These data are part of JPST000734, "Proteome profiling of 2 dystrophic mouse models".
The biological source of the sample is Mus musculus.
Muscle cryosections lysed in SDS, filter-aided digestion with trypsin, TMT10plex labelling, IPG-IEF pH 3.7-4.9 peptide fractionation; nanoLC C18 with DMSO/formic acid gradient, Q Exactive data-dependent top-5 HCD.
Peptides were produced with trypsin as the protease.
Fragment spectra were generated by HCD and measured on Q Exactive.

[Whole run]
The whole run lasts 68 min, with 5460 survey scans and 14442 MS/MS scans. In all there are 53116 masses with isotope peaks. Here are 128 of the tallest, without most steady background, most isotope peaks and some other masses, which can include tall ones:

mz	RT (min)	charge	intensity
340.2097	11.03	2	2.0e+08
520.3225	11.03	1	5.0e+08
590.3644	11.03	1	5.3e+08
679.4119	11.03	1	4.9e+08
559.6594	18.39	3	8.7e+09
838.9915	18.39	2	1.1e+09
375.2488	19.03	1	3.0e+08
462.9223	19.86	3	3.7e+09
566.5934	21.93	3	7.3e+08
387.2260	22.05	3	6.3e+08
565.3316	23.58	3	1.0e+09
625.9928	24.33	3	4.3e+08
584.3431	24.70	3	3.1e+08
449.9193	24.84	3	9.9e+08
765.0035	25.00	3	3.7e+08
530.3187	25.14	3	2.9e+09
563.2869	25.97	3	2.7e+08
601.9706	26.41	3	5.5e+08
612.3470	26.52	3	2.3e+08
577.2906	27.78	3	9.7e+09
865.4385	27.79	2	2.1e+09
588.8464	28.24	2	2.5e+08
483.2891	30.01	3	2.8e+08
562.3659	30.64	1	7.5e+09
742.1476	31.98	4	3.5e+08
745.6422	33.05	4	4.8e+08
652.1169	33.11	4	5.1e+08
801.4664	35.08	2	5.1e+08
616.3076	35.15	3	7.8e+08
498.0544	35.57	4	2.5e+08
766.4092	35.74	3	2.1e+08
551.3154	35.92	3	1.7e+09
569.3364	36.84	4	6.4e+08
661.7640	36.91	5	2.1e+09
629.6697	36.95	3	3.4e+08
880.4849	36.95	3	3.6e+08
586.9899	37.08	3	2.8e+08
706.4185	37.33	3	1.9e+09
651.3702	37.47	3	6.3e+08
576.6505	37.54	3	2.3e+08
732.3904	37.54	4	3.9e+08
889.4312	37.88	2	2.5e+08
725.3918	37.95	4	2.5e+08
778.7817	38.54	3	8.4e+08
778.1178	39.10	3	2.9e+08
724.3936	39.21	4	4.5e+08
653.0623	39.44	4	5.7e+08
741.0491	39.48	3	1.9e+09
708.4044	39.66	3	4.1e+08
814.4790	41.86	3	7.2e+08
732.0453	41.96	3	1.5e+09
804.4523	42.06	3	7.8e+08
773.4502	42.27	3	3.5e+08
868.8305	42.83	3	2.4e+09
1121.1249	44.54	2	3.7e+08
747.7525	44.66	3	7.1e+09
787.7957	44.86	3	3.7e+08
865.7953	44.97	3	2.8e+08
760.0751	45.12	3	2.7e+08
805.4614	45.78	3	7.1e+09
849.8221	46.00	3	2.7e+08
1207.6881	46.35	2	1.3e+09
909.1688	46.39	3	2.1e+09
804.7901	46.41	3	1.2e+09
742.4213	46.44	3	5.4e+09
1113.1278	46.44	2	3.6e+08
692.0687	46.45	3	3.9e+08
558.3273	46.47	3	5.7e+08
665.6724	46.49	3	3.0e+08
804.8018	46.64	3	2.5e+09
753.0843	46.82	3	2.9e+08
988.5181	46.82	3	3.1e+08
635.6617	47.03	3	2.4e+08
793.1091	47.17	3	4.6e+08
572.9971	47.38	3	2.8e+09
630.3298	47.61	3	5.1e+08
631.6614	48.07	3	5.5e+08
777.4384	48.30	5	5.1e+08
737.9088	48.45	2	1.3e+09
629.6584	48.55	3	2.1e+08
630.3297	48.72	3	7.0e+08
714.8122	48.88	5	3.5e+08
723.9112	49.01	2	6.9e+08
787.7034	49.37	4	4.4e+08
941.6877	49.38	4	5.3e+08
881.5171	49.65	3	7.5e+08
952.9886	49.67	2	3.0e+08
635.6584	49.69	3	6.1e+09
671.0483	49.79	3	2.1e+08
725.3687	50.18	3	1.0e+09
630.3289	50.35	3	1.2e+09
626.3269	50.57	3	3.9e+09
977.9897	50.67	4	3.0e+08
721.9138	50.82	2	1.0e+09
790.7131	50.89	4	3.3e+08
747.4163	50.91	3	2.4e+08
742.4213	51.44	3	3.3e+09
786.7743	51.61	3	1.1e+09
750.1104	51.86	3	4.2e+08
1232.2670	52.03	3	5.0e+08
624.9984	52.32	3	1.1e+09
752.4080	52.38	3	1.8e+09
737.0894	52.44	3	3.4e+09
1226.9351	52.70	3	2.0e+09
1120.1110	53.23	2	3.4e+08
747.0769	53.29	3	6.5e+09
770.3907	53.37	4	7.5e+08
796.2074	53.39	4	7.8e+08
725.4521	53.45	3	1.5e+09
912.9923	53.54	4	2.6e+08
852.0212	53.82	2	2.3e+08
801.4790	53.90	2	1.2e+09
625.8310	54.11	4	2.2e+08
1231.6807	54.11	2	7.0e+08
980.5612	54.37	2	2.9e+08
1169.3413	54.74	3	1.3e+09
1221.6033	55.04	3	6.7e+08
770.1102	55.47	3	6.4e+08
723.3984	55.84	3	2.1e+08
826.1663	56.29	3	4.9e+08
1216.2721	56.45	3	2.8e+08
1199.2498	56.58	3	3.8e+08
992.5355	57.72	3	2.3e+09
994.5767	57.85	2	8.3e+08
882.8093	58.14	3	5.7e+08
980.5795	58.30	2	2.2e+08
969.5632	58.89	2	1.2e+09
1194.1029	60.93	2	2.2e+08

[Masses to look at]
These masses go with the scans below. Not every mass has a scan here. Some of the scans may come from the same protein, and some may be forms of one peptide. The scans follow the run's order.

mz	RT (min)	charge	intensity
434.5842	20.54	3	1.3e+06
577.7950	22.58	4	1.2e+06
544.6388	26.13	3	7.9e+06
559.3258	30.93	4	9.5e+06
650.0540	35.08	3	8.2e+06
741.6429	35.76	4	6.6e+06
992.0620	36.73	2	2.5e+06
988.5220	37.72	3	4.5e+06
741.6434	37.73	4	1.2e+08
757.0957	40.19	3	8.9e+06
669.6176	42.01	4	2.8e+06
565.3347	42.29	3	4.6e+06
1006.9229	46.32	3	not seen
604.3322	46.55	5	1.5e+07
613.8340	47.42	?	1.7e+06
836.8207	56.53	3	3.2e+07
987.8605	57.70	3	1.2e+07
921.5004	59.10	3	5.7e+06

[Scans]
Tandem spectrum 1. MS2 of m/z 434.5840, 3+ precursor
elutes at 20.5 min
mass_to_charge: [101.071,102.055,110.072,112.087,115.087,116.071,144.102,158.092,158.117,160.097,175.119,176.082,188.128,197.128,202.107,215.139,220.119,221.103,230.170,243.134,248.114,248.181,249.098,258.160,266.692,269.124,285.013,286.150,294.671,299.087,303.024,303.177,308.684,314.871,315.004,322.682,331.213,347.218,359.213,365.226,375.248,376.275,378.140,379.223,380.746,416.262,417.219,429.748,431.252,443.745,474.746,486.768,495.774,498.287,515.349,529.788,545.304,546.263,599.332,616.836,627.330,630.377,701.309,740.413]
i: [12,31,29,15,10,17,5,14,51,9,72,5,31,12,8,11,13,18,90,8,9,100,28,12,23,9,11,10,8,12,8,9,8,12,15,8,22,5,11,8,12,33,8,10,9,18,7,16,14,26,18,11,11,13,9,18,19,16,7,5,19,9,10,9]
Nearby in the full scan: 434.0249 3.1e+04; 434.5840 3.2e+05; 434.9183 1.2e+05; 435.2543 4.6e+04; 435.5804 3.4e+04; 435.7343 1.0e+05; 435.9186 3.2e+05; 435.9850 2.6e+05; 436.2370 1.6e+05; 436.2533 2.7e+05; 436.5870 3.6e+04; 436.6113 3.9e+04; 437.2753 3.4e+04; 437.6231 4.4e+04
Rank 1: (tmt)-ERELEIQR - firm
Fragment assignments: 175.119 is y1; 303.177 is y2; 416.262 is y3; 545.304 is y4; 359.213 is b1; 258.160 is b2(2+); 322.682 is b3(2+); 379.223 is b4(2+); 443.745 is b5(2+); 158.092 is y1-17; 286.150 is y2-17; 498.287 is b2-17; 627.330 is b3-17; 740.413 is b4-17; 101.071 is imm(Q); 102.055 is imm(E); 112.087 is imm(R-17); 230.170 is intact tag

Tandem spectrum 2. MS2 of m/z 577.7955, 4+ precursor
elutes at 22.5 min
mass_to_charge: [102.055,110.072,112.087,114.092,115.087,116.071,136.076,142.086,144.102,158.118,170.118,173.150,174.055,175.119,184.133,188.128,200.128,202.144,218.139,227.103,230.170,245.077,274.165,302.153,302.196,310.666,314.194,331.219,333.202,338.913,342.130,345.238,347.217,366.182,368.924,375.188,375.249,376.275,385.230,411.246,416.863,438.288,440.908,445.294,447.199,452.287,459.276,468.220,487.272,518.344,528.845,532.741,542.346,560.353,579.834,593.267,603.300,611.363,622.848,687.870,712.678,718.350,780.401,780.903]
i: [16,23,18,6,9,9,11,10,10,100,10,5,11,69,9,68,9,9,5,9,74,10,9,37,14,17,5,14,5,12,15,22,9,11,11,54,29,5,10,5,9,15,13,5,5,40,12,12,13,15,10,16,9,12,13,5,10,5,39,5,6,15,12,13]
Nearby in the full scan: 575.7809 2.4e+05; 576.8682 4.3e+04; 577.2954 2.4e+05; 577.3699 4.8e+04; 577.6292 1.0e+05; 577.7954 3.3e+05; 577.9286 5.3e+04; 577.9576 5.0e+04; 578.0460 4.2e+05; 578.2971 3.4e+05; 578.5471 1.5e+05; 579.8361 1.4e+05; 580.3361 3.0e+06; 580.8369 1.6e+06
Rank 1: (tmt)-TQSK(tmt)PEDEADEW(diox)ARR - good
Fragment assignments: 175.119 is y1; 310.666 is y4(2+); 375.188 is y5(2+); 468.220 is y7(2+); 532.741 is y8(2+); 331.219 is b1; 459.276 is b2; 452.287 is b4(2+); 622.848 is b7(2+); 780.401 is b10(2+); 314.194 is y2-17; 385.230 is y3-17; 603.300 is y4-17; 302.153 is y4-17(2+); 366.182 is y5-18(2+); 342.130 is int(PED); 542.346 is int(SK(tmt)P); 102.055 is imm(E); 112.087 is imm(R-17); 230.170 is intact tag; 780.903 is b10(2+)+i

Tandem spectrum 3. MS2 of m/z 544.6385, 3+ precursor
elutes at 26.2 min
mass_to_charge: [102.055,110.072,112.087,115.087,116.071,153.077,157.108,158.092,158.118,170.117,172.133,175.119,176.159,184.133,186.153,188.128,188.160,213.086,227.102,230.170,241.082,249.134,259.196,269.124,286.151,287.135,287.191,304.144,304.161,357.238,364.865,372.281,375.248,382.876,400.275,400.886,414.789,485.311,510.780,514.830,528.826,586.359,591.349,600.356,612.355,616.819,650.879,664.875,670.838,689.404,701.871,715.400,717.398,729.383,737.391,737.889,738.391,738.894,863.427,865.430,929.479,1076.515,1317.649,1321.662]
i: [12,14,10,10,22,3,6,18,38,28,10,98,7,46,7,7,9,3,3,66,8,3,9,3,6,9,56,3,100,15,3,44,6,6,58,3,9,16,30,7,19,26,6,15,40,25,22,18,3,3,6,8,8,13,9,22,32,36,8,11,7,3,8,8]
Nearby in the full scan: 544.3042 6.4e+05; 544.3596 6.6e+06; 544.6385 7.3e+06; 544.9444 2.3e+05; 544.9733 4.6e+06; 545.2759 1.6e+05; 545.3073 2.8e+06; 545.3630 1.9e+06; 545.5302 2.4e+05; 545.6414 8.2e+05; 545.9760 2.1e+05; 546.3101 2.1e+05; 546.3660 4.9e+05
Rank 1: (tmt)-GLPDK(tmt)SE(me)EER - fair; (tmt)-GLPDK(tmt)SEE(me)ER - speculative
Same sequence; the site is what is uncertain.
Fragment assignments (first sequence): 175.119 is y1; 304.161 is y2; 510.780 is y6(2+); 616.819 is y8(2+); 287.191 is b1; 400.275 is b2; 612.355 is b4; 485.311 is b5(2+); 528.826 is b6(2+); 600.356 is b7(2+); 664.875 is b8(2+); 157.108 is y1-18; 158.092 is y1-17; 286.151 is y2-18; 287.135 is y2-17; 591.349 is b7-18(2+); 259.196 is a1; 372.281 is a2; 213.086 is int(PD); 717.398 is int(K(tmt)SE(me)E); 929.479 is int(PDK(tmt)SE(me)E); 102.055 is imm(E); 112.087 is imm(R-17); 230.170 is intact tag

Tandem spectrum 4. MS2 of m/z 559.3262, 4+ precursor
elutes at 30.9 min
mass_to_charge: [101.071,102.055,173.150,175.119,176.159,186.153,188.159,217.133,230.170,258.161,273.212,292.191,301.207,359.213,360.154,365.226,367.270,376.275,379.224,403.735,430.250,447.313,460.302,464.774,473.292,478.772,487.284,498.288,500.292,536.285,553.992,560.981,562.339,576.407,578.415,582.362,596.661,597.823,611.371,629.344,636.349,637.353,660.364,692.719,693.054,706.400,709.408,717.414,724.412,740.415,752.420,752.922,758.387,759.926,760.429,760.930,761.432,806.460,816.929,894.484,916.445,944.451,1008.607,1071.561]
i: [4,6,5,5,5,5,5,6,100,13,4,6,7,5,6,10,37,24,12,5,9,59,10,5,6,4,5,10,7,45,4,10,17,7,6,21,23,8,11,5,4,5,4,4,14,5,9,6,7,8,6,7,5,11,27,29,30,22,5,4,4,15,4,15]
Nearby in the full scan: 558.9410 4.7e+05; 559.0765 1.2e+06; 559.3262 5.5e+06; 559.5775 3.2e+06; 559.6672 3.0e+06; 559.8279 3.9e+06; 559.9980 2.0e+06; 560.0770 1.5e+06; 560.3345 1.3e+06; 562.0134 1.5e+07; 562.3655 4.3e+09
Rank 1: (tmt)-ERIEAQN(deam)K(tmt)PFDAK(tmt) - firm
Fragment assignments: 376.275 is y1; 447.313 is y2; 562.339 is y3; 709.408 is y4; 806.460 is y5; 403.735 is y5(2+); 582.362 is y6(2+); 359.213 is b1; 258.161 is b2(2+); 379.224 is b4(2+); 478.772 is b6(2+); 1071.561 is b7; 536.285 is b7(2+); 894.484 is b11(2+); 596.661 is b11(3+); 498.288 is b2-17; 611.371 is b3-17; 740.415 is b4-17; 706.400 is b8-17(2+); 360.154 is int(PFD); 717.414 is int(N(deam)K(tmt)PF); 101.071 is imm(Q); 102.055 is imm(E); 230.170 is intact tag

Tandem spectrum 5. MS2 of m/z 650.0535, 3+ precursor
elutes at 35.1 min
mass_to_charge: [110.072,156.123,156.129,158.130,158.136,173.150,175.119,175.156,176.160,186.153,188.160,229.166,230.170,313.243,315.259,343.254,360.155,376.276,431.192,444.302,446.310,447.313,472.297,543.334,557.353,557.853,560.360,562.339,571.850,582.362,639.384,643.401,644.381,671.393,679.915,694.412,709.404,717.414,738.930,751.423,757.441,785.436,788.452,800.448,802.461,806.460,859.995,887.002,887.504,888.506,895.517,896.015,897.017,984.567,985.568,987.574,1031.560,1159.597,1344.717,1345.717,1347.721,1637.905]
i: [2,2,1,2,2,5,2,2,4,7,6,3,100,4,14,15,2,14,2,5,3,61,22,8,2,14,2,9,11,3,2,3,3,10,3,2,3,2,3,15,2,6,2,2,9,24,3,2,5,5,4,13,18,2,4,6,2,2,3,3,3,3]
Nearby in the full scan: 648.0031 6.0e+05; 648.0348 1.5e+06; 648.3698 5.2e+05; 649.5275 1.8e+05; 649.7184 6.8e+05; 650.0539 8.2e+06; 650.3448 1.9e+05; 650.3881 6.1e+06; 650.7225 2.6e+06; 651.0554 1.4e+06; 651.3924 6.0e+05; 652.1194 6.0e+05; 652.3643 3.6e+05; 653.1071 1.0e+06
Relative to scan 4, this peptide measures about 286.14 Da lighter. Recurring here: scan 4's y1, y2, y3, y4, y5 and y6(2+). Shifted by that mass, divided by the ion's charge: that scan's b7 to 785.436 (b5 here), b11(2+) to 751.423 (b9(2+) here).
Rank 1: (tmt)-IEAQNK(tmt)PFDAK(tmt) - firm
Fragment assignments: 376.276 is y1; 447.313 is y2; 562.339 is y3; 709.404 is y4; 806.460 is y5; 582.362 is y6(2+); 639.384 is y7(2+); 738.930 is y9(2+); 343.254 is b1; 472.297 is b2; 543.334 is b3; 671.393 is b4; 785.436 is b5; 571.850 is b6(2+); 751.423 is b9(2+); 788.452 is y5-18; 694.412 is y8-18(2+); 315.259 is a1; 444.302 is a2; 643.401 is a4; 757.441 is a5; 644.381 is parent-17(3+); 360.155 is int(PFD); 431.192 is int(PFDA); 717.414 is int(K(tmt)PFD); 230.170 is intact tag

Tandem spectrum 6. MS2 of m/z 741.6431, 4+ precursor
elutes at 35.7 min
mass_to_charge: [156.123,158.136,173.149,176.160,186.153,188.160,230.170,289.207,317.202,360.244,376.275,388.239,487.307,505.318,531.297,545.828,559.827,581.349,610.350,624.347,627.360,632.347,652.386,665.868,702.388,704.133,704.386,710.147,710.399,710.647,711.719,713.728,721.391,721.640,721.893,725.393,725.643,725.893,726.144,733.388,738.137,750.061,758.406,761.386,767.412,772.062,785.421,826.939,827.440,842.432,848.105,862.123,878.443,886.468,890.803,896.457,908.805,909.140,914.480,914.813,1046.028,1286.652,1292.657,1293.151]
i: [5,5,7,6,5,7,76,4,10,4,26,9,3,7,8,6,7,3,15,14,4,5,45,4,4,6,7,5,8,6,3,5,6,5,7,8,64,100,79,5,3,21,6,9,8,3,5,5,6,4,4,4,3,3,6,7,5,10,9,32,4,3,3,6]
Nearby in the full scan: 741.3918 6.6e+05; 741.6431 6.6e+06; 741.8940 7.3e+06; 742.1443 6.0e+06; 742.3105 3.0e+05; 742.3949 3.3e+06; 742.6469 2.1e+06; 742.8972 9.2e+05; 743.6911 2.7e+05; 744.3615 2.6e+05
Rank 1: (tmt)-SAE(me)TEK(tmt)EM(ox)ANMK(tmt)EDFEK(tmt) - good
Fragment assignments: 376.275 is y1; 505.318 is y2; 652.386 is y3; 767.412 is y4; 896.457 is y5; 627.360 is y6(2+); 785.421 is y9(2+); 317.202 is b1; 388.239 is b2; 531.297 is b3; 632.347 is b4; 761.386 is b5; 559.827 is b6(2+); 624.347 is b7(2+); 733.388 is b9(2+); 487.307 is y2-18; 878.443 is y5-18; 289.207 is a1; 360.244 is a2; 725.643 is parent-64(4+); 230.170 is intact tag; 725.893 is parent-64(4+)+i; 726.144 is parent-64(4+)+2i

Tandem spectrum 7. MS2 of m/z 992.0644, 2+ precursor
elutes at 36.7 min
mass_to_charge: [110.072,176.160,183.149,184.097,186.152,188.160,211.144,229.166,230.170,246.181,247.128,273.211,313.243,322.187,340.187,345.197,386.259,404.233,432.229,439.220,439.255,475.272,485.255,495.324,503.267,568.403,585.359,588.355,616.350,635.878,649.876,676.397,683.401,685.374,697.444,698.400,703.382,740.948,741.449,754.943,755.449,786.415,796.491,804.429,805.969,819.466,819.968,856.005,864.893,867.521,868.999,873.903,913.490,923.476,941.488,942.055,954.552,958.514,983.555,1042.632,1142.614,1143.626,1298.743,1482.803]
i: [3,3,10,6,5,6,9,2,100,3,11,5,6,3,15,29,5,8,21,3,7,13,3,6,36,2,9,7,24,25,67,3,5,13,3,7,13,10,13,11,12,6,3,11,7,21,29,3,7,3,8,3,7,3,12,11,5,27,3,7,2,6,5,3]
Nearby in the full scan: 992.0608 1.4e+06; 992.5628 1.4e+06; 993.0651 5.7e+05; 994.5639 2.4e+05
Rank 1: (tmt)-DSALSTHK(succ)PIEVK(tmt) - fair
Fragment assignments: 1042.632 is y6; 819.968 is y12(2+); 345.197 is b1; 432.229 is b2; 503.267 is b3; 616.350 is b4; 703.382 is b5; 804.429 is b6; 941.488 is b7; 485.255 is b3-18; 685.374 is b5-18; 786.415 is b6-18; 923.476 is b7-18; 404.233 is a2; 475.272 is a3; 588.355 is a4; 913.490 is a7; 983.555 is parent-17(2+); 340.187 is int(PIE); 439.255 is int(K(succ)PI); 110.072 is imm(H); 230.170 is intact tag

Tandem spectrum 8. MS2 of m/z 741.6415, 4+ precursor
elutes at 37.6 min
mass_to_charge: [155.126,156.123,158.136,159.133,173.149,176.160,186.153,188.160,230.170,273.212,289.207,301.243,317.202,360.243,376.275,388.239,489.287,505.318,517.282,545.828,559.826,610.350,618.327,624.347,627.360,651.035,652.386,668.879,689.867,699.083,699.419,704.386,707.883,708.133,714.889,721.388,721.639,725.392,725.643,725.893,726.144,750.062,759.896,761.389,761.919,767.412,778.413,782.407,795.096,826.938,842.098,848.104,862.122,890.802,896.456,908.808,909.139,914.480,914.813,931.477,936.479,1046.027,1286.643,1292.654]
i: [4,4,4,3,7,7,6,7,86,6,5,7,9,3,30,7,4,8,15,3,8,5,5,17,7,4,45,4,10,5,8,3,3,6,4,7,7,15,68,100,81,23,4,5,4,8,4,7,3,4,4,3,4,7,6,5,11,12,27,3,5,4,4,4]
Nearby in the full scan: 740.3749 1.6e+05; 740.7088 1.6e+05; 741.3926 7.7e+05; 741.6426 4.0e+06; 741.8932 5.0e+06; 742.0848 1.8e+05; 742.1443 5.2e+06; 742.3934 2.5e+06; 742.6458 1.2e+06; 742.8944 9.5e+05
The same precursor as scan 6, but 2 min later. A modification may sit on another residue here, which would move the fragments between the two sites. The peaks in common include scan 6's b6(2+), b7(2+), y1, y2, y3, y4, y5 and y6(2+).
Rank 1: (tmt)-SAETE(me)K(tmt)EMANM(ox)K(tmt)EDFEK(tmt) - good
Fragment assignments: 376.275 is y1; 505.318 is y2; 652.386 is y3; 767.412 is y4; 896.456 is y5; 627.360 is y6(2+); 317.202 is b1; 388.239 is b2; 517.282 is b3; 618.327 is b4; 761.389 is b5; 559.826 is b6(2+); 624.347 is b7(2+); 689.867 is b8(2+); 725.392 is b9(2+); 782.407 is b10(2+); 289.207 is a1; 360.243 is a2; 489.287 is a3; 725.643 is parent-64(4+); 230.170 is intact tag; 725.893 is parent-64(4+)+i; 726.144 is parent-64(4+)+2i

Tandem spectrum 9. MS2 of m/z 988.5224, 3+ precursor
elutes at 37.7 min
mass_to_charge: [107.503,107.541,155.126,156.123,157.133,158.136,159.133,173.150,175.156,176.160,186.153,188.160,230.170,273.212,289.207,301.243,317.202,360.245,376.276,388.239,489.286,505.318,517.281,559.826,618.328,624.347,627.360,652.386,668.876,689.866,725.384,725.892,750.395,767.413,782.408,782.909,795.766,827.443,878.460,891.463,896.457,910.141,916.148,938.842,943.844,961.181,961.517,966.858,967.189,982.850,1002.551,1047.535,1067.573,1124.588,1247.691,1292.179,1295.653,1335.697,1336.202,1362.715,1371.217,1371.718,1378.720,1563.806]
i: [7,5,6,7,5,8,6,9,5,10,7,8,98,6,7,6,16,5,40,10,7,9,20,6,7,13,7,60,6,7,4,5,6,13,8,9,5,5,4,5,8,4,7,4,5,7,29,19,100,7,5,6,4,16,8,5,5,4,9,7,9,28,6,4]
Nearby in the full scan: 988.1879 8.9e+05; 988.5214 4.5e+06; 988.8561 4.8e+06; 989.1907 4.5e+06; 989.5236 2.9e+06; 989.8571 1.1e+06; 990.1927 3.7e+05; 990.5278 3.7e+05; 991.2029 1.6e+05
The same neutral mass as scan 6, at another charge, but 2 min later. A modification may sit on another residue here, which would move the fragments between the two sites. The peaks in common include scan 6's b6(2+), b7(2+), y1, y2, y3, y4, y5 and y6(2+).
Rank 1: (tmt)-SAETE(me)K(tmt)EMANM(ox)K(tmt)EDFEK(tmt) - good; (tmt)-SAETEK(tmt)E(me)MANM(ox)K(tmt)EDFEK(tmt) - speculative
Same sequence; the site is what is uncertain.
Fragment assignments (first sequence): 376.276 is y1; 505.318 is y2; 652.386 is y3; 767.413 is y4; 896.457 is y5; 627.360 is y6(2+); 317.202 is b1; 388.239 is b2; 517.281 is b3; 618.328 is b4; 559.826 is b6(2+); 1247.691 is b7; 624.347 is b7(2+); 1378.720 is b8; 689.866 is b8(2+); 725.384 is b9(2+); 1563.806 is b10; 782.408 is b10(2+); 289.207 is a1; 360.245 is a2; 489.286 is a3; 967.189 is parent-64(3+); 982.850 is parent-17(3+); 230.170 is intact tag; 725.892 is b9(2+)+i; 782.909 is b10(2+)+i

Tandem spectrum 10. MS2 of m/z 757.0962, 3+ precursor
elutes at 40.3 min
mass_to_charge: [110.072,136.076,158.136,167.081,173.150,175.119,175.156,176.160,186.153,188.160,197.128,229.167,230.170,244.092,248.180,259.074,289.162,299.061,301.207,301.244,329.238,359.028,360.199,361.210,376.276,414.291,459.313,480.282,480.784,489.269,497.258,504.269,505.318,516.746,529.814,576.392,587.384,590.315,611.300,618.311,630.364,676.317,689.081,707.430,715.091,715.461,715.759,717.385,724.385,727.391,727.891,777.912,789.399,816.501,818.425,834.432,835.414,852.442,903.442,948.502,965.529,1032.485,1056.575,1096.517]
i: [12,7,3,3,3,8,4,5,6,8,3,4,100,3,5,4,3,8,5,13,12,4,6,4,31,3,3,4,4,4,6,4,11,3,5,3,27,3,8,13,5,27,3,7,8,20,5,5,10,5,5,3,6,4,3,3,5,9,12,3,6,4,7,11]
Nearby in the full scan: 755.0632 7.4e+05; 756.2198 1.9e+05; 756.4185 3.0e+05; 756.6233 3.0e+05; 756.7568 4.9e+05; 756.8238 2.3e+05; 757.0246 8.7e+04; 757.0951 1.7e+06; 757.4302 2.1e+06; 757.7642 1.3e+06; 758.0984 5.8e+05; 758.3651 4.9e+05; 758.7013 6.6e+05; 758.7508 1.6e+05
Rank 1: (tmt)-VC(cam)EVTYDK(tmt)TPLEK(tmt) - firm
Fragment assignments: 376.276 is y1; 505.318 is y2; 715.461 is y4; 816.501 is y5; 587.384 is y6(2+); 329.238 is b1; 489.269 is b2; 618.311 is b3; 717.385 is b4; 818.425 is b5; 1096.517 is b7; 727.391 is b8(2+); 777.912 is b9(2+); 301.244 is a1; 590.315 is a3; 136.076 is imm(Y); 230.170 is intact tag; 727.891 is b8(2+)+i

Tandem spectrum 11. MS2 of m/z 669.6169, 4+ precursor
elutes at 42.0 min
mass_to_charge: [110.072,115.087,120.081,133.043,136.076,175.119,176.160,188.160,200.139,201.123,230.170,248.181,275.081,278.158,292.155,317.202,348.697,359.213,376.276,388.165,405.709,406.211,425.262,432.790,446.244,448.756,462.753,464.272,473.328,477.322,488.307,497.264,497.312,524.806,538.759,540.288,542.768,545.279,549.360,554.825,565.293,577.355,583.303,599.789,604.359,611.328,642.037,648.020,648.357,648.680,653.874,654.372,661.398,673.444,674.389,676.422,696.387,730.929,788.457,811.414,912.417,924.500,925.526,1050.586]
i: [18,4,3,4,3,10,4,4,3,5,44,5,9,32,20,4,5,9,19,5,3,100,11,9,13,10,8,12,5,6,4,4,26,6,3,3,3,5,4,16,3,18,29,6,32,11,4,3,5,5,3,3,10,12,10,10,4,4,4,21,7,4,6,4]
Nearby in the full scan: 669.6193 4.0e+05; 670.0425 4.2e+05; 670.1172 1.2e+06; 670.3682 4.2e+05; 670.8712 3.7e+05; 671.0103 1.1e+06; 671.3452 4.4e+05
Rank 1: (tmt)-ESHLDIC(cam)N(deam)LRVDEMK(tmt)K(tmt) - fair; (tmt)-ESHLDIC(cam)NLRVDEMK(tmt)K(tmt) selected as M+1 - speculative
The extra dalton could be deamidation or an isotope peak.
Fragment assignments (first sequence): 376.276 is y1; 432.790 is y3(2+); 497.312 is y4(2+); 554.825 is y5(2+); 604.359 is y6(2+); 359.213 is b1; 446.244 is b2; 583.303 is b3; 292.155 is b3(2+); 696.387 is b4; 348.697 is b4(2+); 811.414 is b5; 406.211 is b5(2+); 924.500 is b6; 462.753 is b6(2+); 542.768 is b7(2+); 488.307 is y4-18(2+); 565.293 is b3-18; 110.072 is imm(H); 133.043 is imm(C(cam)); 230.170 is intact tag

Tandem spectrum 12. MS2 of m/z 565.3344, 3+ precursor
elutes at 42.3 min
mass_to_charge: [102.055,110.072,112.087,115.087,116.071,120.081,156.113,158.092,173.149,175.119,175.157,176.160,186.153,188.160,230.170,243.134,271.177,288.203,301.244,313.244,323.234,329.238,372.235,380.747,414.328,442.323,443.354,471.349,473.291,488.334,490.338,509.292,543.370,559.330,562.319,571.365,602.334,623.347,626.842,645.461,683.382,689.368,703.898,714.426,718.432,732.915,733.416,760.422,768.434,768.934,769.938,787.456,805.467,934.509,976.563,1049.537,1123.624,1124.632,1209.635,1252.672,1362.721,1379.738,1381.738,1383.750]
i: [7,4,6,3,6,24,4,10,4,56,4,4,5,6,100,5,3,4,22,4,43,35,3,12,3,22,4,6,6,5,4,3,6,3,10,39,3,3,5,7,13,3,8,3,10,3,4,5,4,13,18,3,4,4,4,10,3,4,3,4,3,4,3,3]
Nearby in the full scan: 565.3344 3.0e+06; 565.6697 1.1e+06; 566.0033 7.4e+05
Rank 1: (tmt)-VIEFSEDK(tmt)IR - firm
Fragment assignments: 175.119 is y1; 288.203 is y2; 645.461 is y3; 323.234 is y3(2+); 380.747 is y4(2+); 976.563 is y6; 1123.624 is y7; 562.319 is y7(2+); 1252.672 is y8; 626.842 is y8(2+); 683.382 is y9(2+); 329.238 is b1; 442.323 is b2; 571.365 is b3; 718.432 is b4; 805.467 is b5; 934.509 is b6; 1049.537 is b7; 703.898 is b8(2+); 158.092 is y1-17; 271.177 is y2-17; 372.235 is y4-17(2+); 787.456 is b5-18; 301.244 is a1; 414.328 is a2; 543.370 is a3; 559.330 is parent-18(3+); 243.134 is int(IE); 443.354 is int(K(tmt)I-28); 471.349 is int(K(tmt)I); 473.291 is int(DK(tmt)); 602.334 is int(EDK(tmt)); 689.368 is int(SEDK(tmt)); 102.055 is imm(E); 112.087 is imm(R-17); 120.081 is imm(F); 230.170 is intact tag; 1124.632 is y7+i

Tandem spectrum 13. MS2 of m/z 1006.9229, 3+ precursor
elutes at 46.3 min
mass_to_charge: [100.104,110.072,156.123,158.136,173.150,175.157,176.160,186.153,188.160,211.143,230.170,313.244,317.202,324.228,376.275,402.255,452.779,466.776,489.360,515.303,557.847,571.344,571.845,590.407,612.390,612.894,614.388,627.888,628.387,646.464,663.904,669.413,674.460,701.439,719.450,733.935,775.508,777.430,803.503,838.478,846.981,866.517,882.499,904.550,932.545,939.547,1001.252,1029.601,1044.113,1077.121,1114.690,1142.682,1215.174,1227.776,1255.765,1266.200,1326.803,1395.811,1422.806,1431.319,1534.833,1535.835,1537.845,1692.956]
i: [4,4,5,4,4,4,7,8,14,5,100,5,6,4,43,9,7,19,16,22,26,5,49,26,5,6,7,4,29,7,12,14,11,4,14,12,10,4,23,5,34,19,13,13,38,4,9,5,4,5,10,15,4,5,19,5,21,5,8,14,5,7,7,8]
Rank 1: (tmt)-SK(tmt)EEPLLAPEENK(tmt)FETLK(tmt) - firm
Fragment assignments: 376.275 is y1; 489.360 is y2; 590.407 is y3; 719.450 is y4; 866.517 is y5; 612.390 is y6(2+); 669.413 is y7(2+); 733.935 is y8(2+); 1692.956 is y10; 846.981 is y10(2+); 882.499 is y11(2+); 1044.113 is y14(2+); 317.202 is b1; 674.460 is b2; 803.503 is b3; 402.255 is b3(2+); 932.545 is b4; 466.776 is b4(2+); 1029.601 is b5; 515.303 is b5(2+); 1142.682 is b6; 571.845 is b6(2+); 1255.765 is b7; 628.387 is b7(2+); 1326.803 is b8; 663.904 is b8(2+); 1077.121 is b13(2+); 1215.174 is b15(2+); 701.439 is y4-18; 646.464 is a2; 775.508 is a3; 904.550 is a4; 1114.690 is a6; 1227.776 is a7; 1001.252 is parent-17(3+); 211.143 is int(PL); 324.228 is int(PLL); 230.170 is intact tag; 612.894 is y6(2+)+i

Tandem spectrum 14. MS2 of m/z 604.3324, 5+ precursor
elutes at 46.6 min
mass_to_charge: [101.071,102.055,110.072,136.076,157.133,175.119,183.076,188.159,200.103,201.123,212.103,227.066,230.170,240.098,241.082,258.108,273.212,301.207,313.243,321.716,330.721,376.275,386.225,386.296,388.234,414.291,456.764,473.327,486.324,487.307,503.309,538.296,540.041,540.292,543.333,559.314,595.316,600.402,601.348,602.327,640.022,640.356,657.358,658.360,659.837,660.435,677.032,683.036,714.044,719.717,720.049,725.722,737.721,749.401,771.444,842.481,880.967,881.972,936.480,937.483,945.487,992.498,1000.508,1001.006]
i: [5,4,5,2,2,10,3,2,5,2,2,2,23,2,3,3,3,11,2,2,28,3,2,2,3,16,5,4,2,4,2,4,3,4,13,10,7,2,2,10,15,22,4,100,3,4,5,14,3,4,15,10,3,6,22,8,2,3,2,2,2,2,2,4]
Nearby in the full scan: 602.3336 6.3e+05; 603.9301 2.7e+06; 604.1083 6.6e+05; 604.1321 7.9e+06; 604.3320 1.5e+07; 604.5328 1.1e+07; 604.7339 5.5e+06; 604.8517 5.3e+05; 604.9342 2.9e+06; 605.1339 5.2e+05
Rank 1: (tmt)-ALEDLAQELEK(tmt)ENYHDQK(tmt)R selected as M+1 - firm
Fragment assignments: 175.119 is y1; 660.435 is y3; 330.721 is y3(2+); 388.234 is y4(2+); 456.764 is y5(2+); 538.296 is y6(2+); 595.316 is y7(2+); 659.837 is y8(2+); 559.314 is y9(3+); 602.327 is y10(3+); 640.022 is y11(3+); 683.036 is y12(3+); 725.722 is y13(3+); 749.401 is y14(3+); 301.207 is b1; 414.291 is b2; 543.333 is b3; 658.360 is b4; 771.444 is b5; 842.481 is b6; 640.356 is b4-18; 273.212 is a1; 386.296 is a2; 200.103 is int(AQ); 240.098 is int(QE-18); 258.108 is int(QE); 486.324 is int(QK(tmt)); 487.307 is int(EK(tmt)); 601.348 is int(K(tmt)EN); 101.071 is imm(Q); 102.055 is imm(E); 110.072 is imm(H); 136.076 is imm(Y); 230.170 is intact tag

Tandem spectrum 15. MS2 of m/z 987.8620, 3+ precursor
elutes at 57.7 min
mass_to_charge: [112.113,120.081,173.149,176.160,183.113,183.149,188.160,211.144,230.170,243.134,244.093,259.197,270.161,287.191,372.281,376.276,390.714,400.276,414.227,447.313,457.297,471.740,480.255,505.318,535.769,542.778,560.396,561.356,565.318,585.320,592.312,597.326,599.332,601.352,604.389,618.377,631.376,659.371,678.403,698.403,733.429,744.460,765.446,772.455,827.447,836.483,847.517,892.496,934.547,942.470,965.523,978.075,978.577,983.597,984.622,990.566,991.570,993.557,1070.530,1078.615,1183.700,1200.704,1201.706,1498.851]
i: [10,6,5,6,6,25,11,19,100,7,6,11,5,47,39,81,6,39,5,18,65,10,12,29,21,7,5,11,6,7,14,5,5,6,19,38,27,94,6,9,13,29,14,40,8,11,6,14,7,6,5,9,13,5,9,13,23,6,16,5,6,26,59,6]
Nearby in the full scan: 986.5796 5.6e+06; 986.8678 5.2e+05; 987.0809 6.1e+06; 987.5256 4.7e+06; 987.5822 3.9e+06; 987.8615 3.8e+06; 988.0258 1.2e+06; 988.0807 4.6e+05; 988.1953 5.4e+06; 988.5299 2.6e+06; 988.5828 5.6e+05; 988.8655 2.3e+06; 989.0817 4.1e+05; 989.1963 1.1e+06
Rank 1: (tmt)-MQGTLEDQIIQAN(deam)PLLEAFGNAK(tmt) selected as M+1 - tentative; (tmt)-MQGTLEDQIIQ(deam)ANPLLEAFGNAK(tmt) selected as M+1 - speculative; (tmt)-MQGTLEDQ(deam)IIQANPLLEAFGNAK(tmt) selected as M+1 - speculative; (tmt)-MQ(deam)GTLEDQIIQANPLLEAFGNAK(tmt) selected as M+1 - speculative
Fragment assignments (first sequence): 376.276 is y1; 447.313 is y2; 561.356 is y3; 618.377 is y4; 765.446 is y5; 836.483 is y6; 965.523 is y7; 1078.615 is y8; 601.352 is y4-17; 120.081 is imm(F); 230.170 is intact tag

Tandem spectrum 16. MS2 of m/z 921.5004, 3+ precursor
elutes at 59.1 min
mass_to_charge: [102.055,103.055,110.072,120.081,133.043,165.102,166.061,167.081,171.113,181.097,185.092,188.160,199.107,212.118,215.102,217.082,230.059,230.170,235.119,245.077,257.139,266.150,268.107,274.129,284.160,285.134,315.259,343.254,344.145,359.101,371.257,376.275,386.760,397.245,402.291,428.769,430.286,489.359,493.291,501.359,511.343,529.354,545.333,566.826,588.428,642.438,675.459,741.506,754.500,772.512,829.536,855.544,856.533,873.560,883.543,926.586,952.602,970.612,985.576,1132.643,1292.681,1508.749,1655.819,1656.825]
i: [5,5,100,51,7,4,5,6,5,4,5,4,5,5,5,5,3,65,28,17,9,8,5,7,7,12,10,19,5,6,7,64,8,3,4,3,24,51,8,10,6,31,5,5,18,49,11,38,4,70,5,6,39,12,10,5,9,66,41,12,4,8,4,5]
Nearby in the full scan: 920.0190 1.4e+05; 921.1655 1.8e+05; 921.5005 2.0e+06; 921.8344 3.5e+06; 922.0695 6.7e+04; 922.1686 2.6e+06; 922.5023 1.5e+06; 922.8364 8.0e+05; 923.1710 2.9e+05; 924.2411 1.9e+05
Rank 1: (tmt)-LSVLVDEFC(cam)SEFHPTPSVLK(tmt) - firm
Fragment assignments: 376.275 is y1; 489.359 is y2; 588.428 is y3; 675.459 is y4; 772.512 is y5; 386.760 is y5(2+); 873.560 is y6; 970.612 is y7; 343.254 is b1; 430.286 is b2; 529.354 is b3; 642.438 is b4; 741.506 is b5; 856.533 is b6; 985.576 is b7; 1132.643 is b8; 1292.681 is b9; 1508.749 is b11; 1655.819 is b12; 754.500 is y5-18; 855.544 is y6-18; 428.769 is y6-17(2+); 952.602 is y7-18; 545.333 is y8-18(2+); 511.343 is b3-18; 315.259 is a1; 402.291 is a2; 501.359 is a3; 167.081 is int(PS-18); 171.113 is int(PT-28); 181.097 is int(PT-18); 185.092 is int(PS); 199.107 is int(PT); 215.102 is int(VD); 217.082 is int(SE); 235.119 is int(HP); 245.077 is int(DE); 257.139 is int(FH-28); 266.150 is int(PSV-18); 284.160 is int(PSV); 285.134 is int(FH); 344.145 is int(VDE); 397.245 is int(PSVL); 102.055 is imm(E); 110.072 is imm(H); 120.081 is imm(F); 133.043 is imm(C(cam)); 230.170 is intact tag; 1656.825 is b12+i

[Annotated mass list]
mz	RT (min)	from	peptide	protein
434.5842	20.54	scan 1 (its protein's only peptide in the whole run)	(tmt)-ERELEIQR	Pcnt (rests on one peptide)
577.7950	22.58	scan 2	(tmt)-TQSK(tmt)PEDEADEW(diox)ARR	Ldb3 (or a close relative)
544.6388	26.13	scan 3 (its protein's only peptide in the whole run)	(tmt)-GLPDK(tmt)SE(me)EER (site uncertain)	Cacna1s (rests on one peptide)
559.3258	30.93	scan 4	(tmt)-ERIEAQN(deam)K(tmt)PFDAK(tmt)	Myh4 (or a close relative)
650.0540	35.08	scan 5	(tmt)-IEAQNK(tmt)PFDAK(tmt)	Myh4 (or a close relative)
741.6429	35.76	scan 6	(tmt)-SAE(me)TEK(tmt)EM(ox)ANMK(tmt)EDFEK(tmt)	Myh4
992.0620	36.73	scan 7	(tmt)-DSALSTHK(succ)PIEVK(tmt) (uncertain)	Ldb3 (or a close relative), if the peptide is right
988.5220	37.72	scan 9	(tmt)-SAETE(me)K(tmt)EMANM(ox)K(tmt)EDFEK(tmt) (site uncertain)	Myh4
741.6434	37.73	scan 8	(tmt)-SAETE(me)K(tmt)EMANM(ox)K(tmt)EDFEK(tmt)	Myh4
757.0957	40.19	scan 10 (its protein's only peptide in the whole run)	(tmt)-VC(cam)EVTYDK(tmt)TPLEK(tmt)	Ptp4a3 (rests on one peptide)
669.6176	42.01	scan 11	(tmt)-ESHLDIC(cam)N(deam)LRVDEMK(tmt)K(tmt) (uncertain)	Ppp1r3a
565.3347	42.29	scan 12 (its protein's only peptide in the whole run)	(tmt)-VIEFSEDK(tmt)IR	Tjap1 (rests on one peptide)
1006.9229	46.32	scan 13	(tmt)-SK(tmt)EEPLLAPEENK(tmt)FETLK(tmt)	Ppp1r3a
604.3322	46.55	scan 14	(tmt)-ALEDLAQELEK(tmt)ENYHDQK(tmt)R selected as M+1	Sptb
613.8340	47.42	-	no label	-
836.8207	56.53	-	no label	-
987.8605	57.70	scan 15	(tmt)-MQGTLEDQIIQAN(deam)PLLEAFGNAK(tmt) selected as M+1 (uncertain)	a variant or close relative of Myh4
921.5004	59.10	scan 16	(tmt)-LSVLVDEFC(cam)SEFHPTPSVLK(tmt)	Mfn1

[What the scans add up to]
- Scans 4, 5, 6, 8, 9 and 15: 4 peptides of Myosin-4 (Myh4, Q5SX39) or of its close relatives.
- Scans 11 and 13: 2 peptides of Protein phosphatase 1 regulatory subunit 3A (Ppp1r3a, Q99MR9). These scans cover residues 263-280 and 781-796 of its 1089 residues.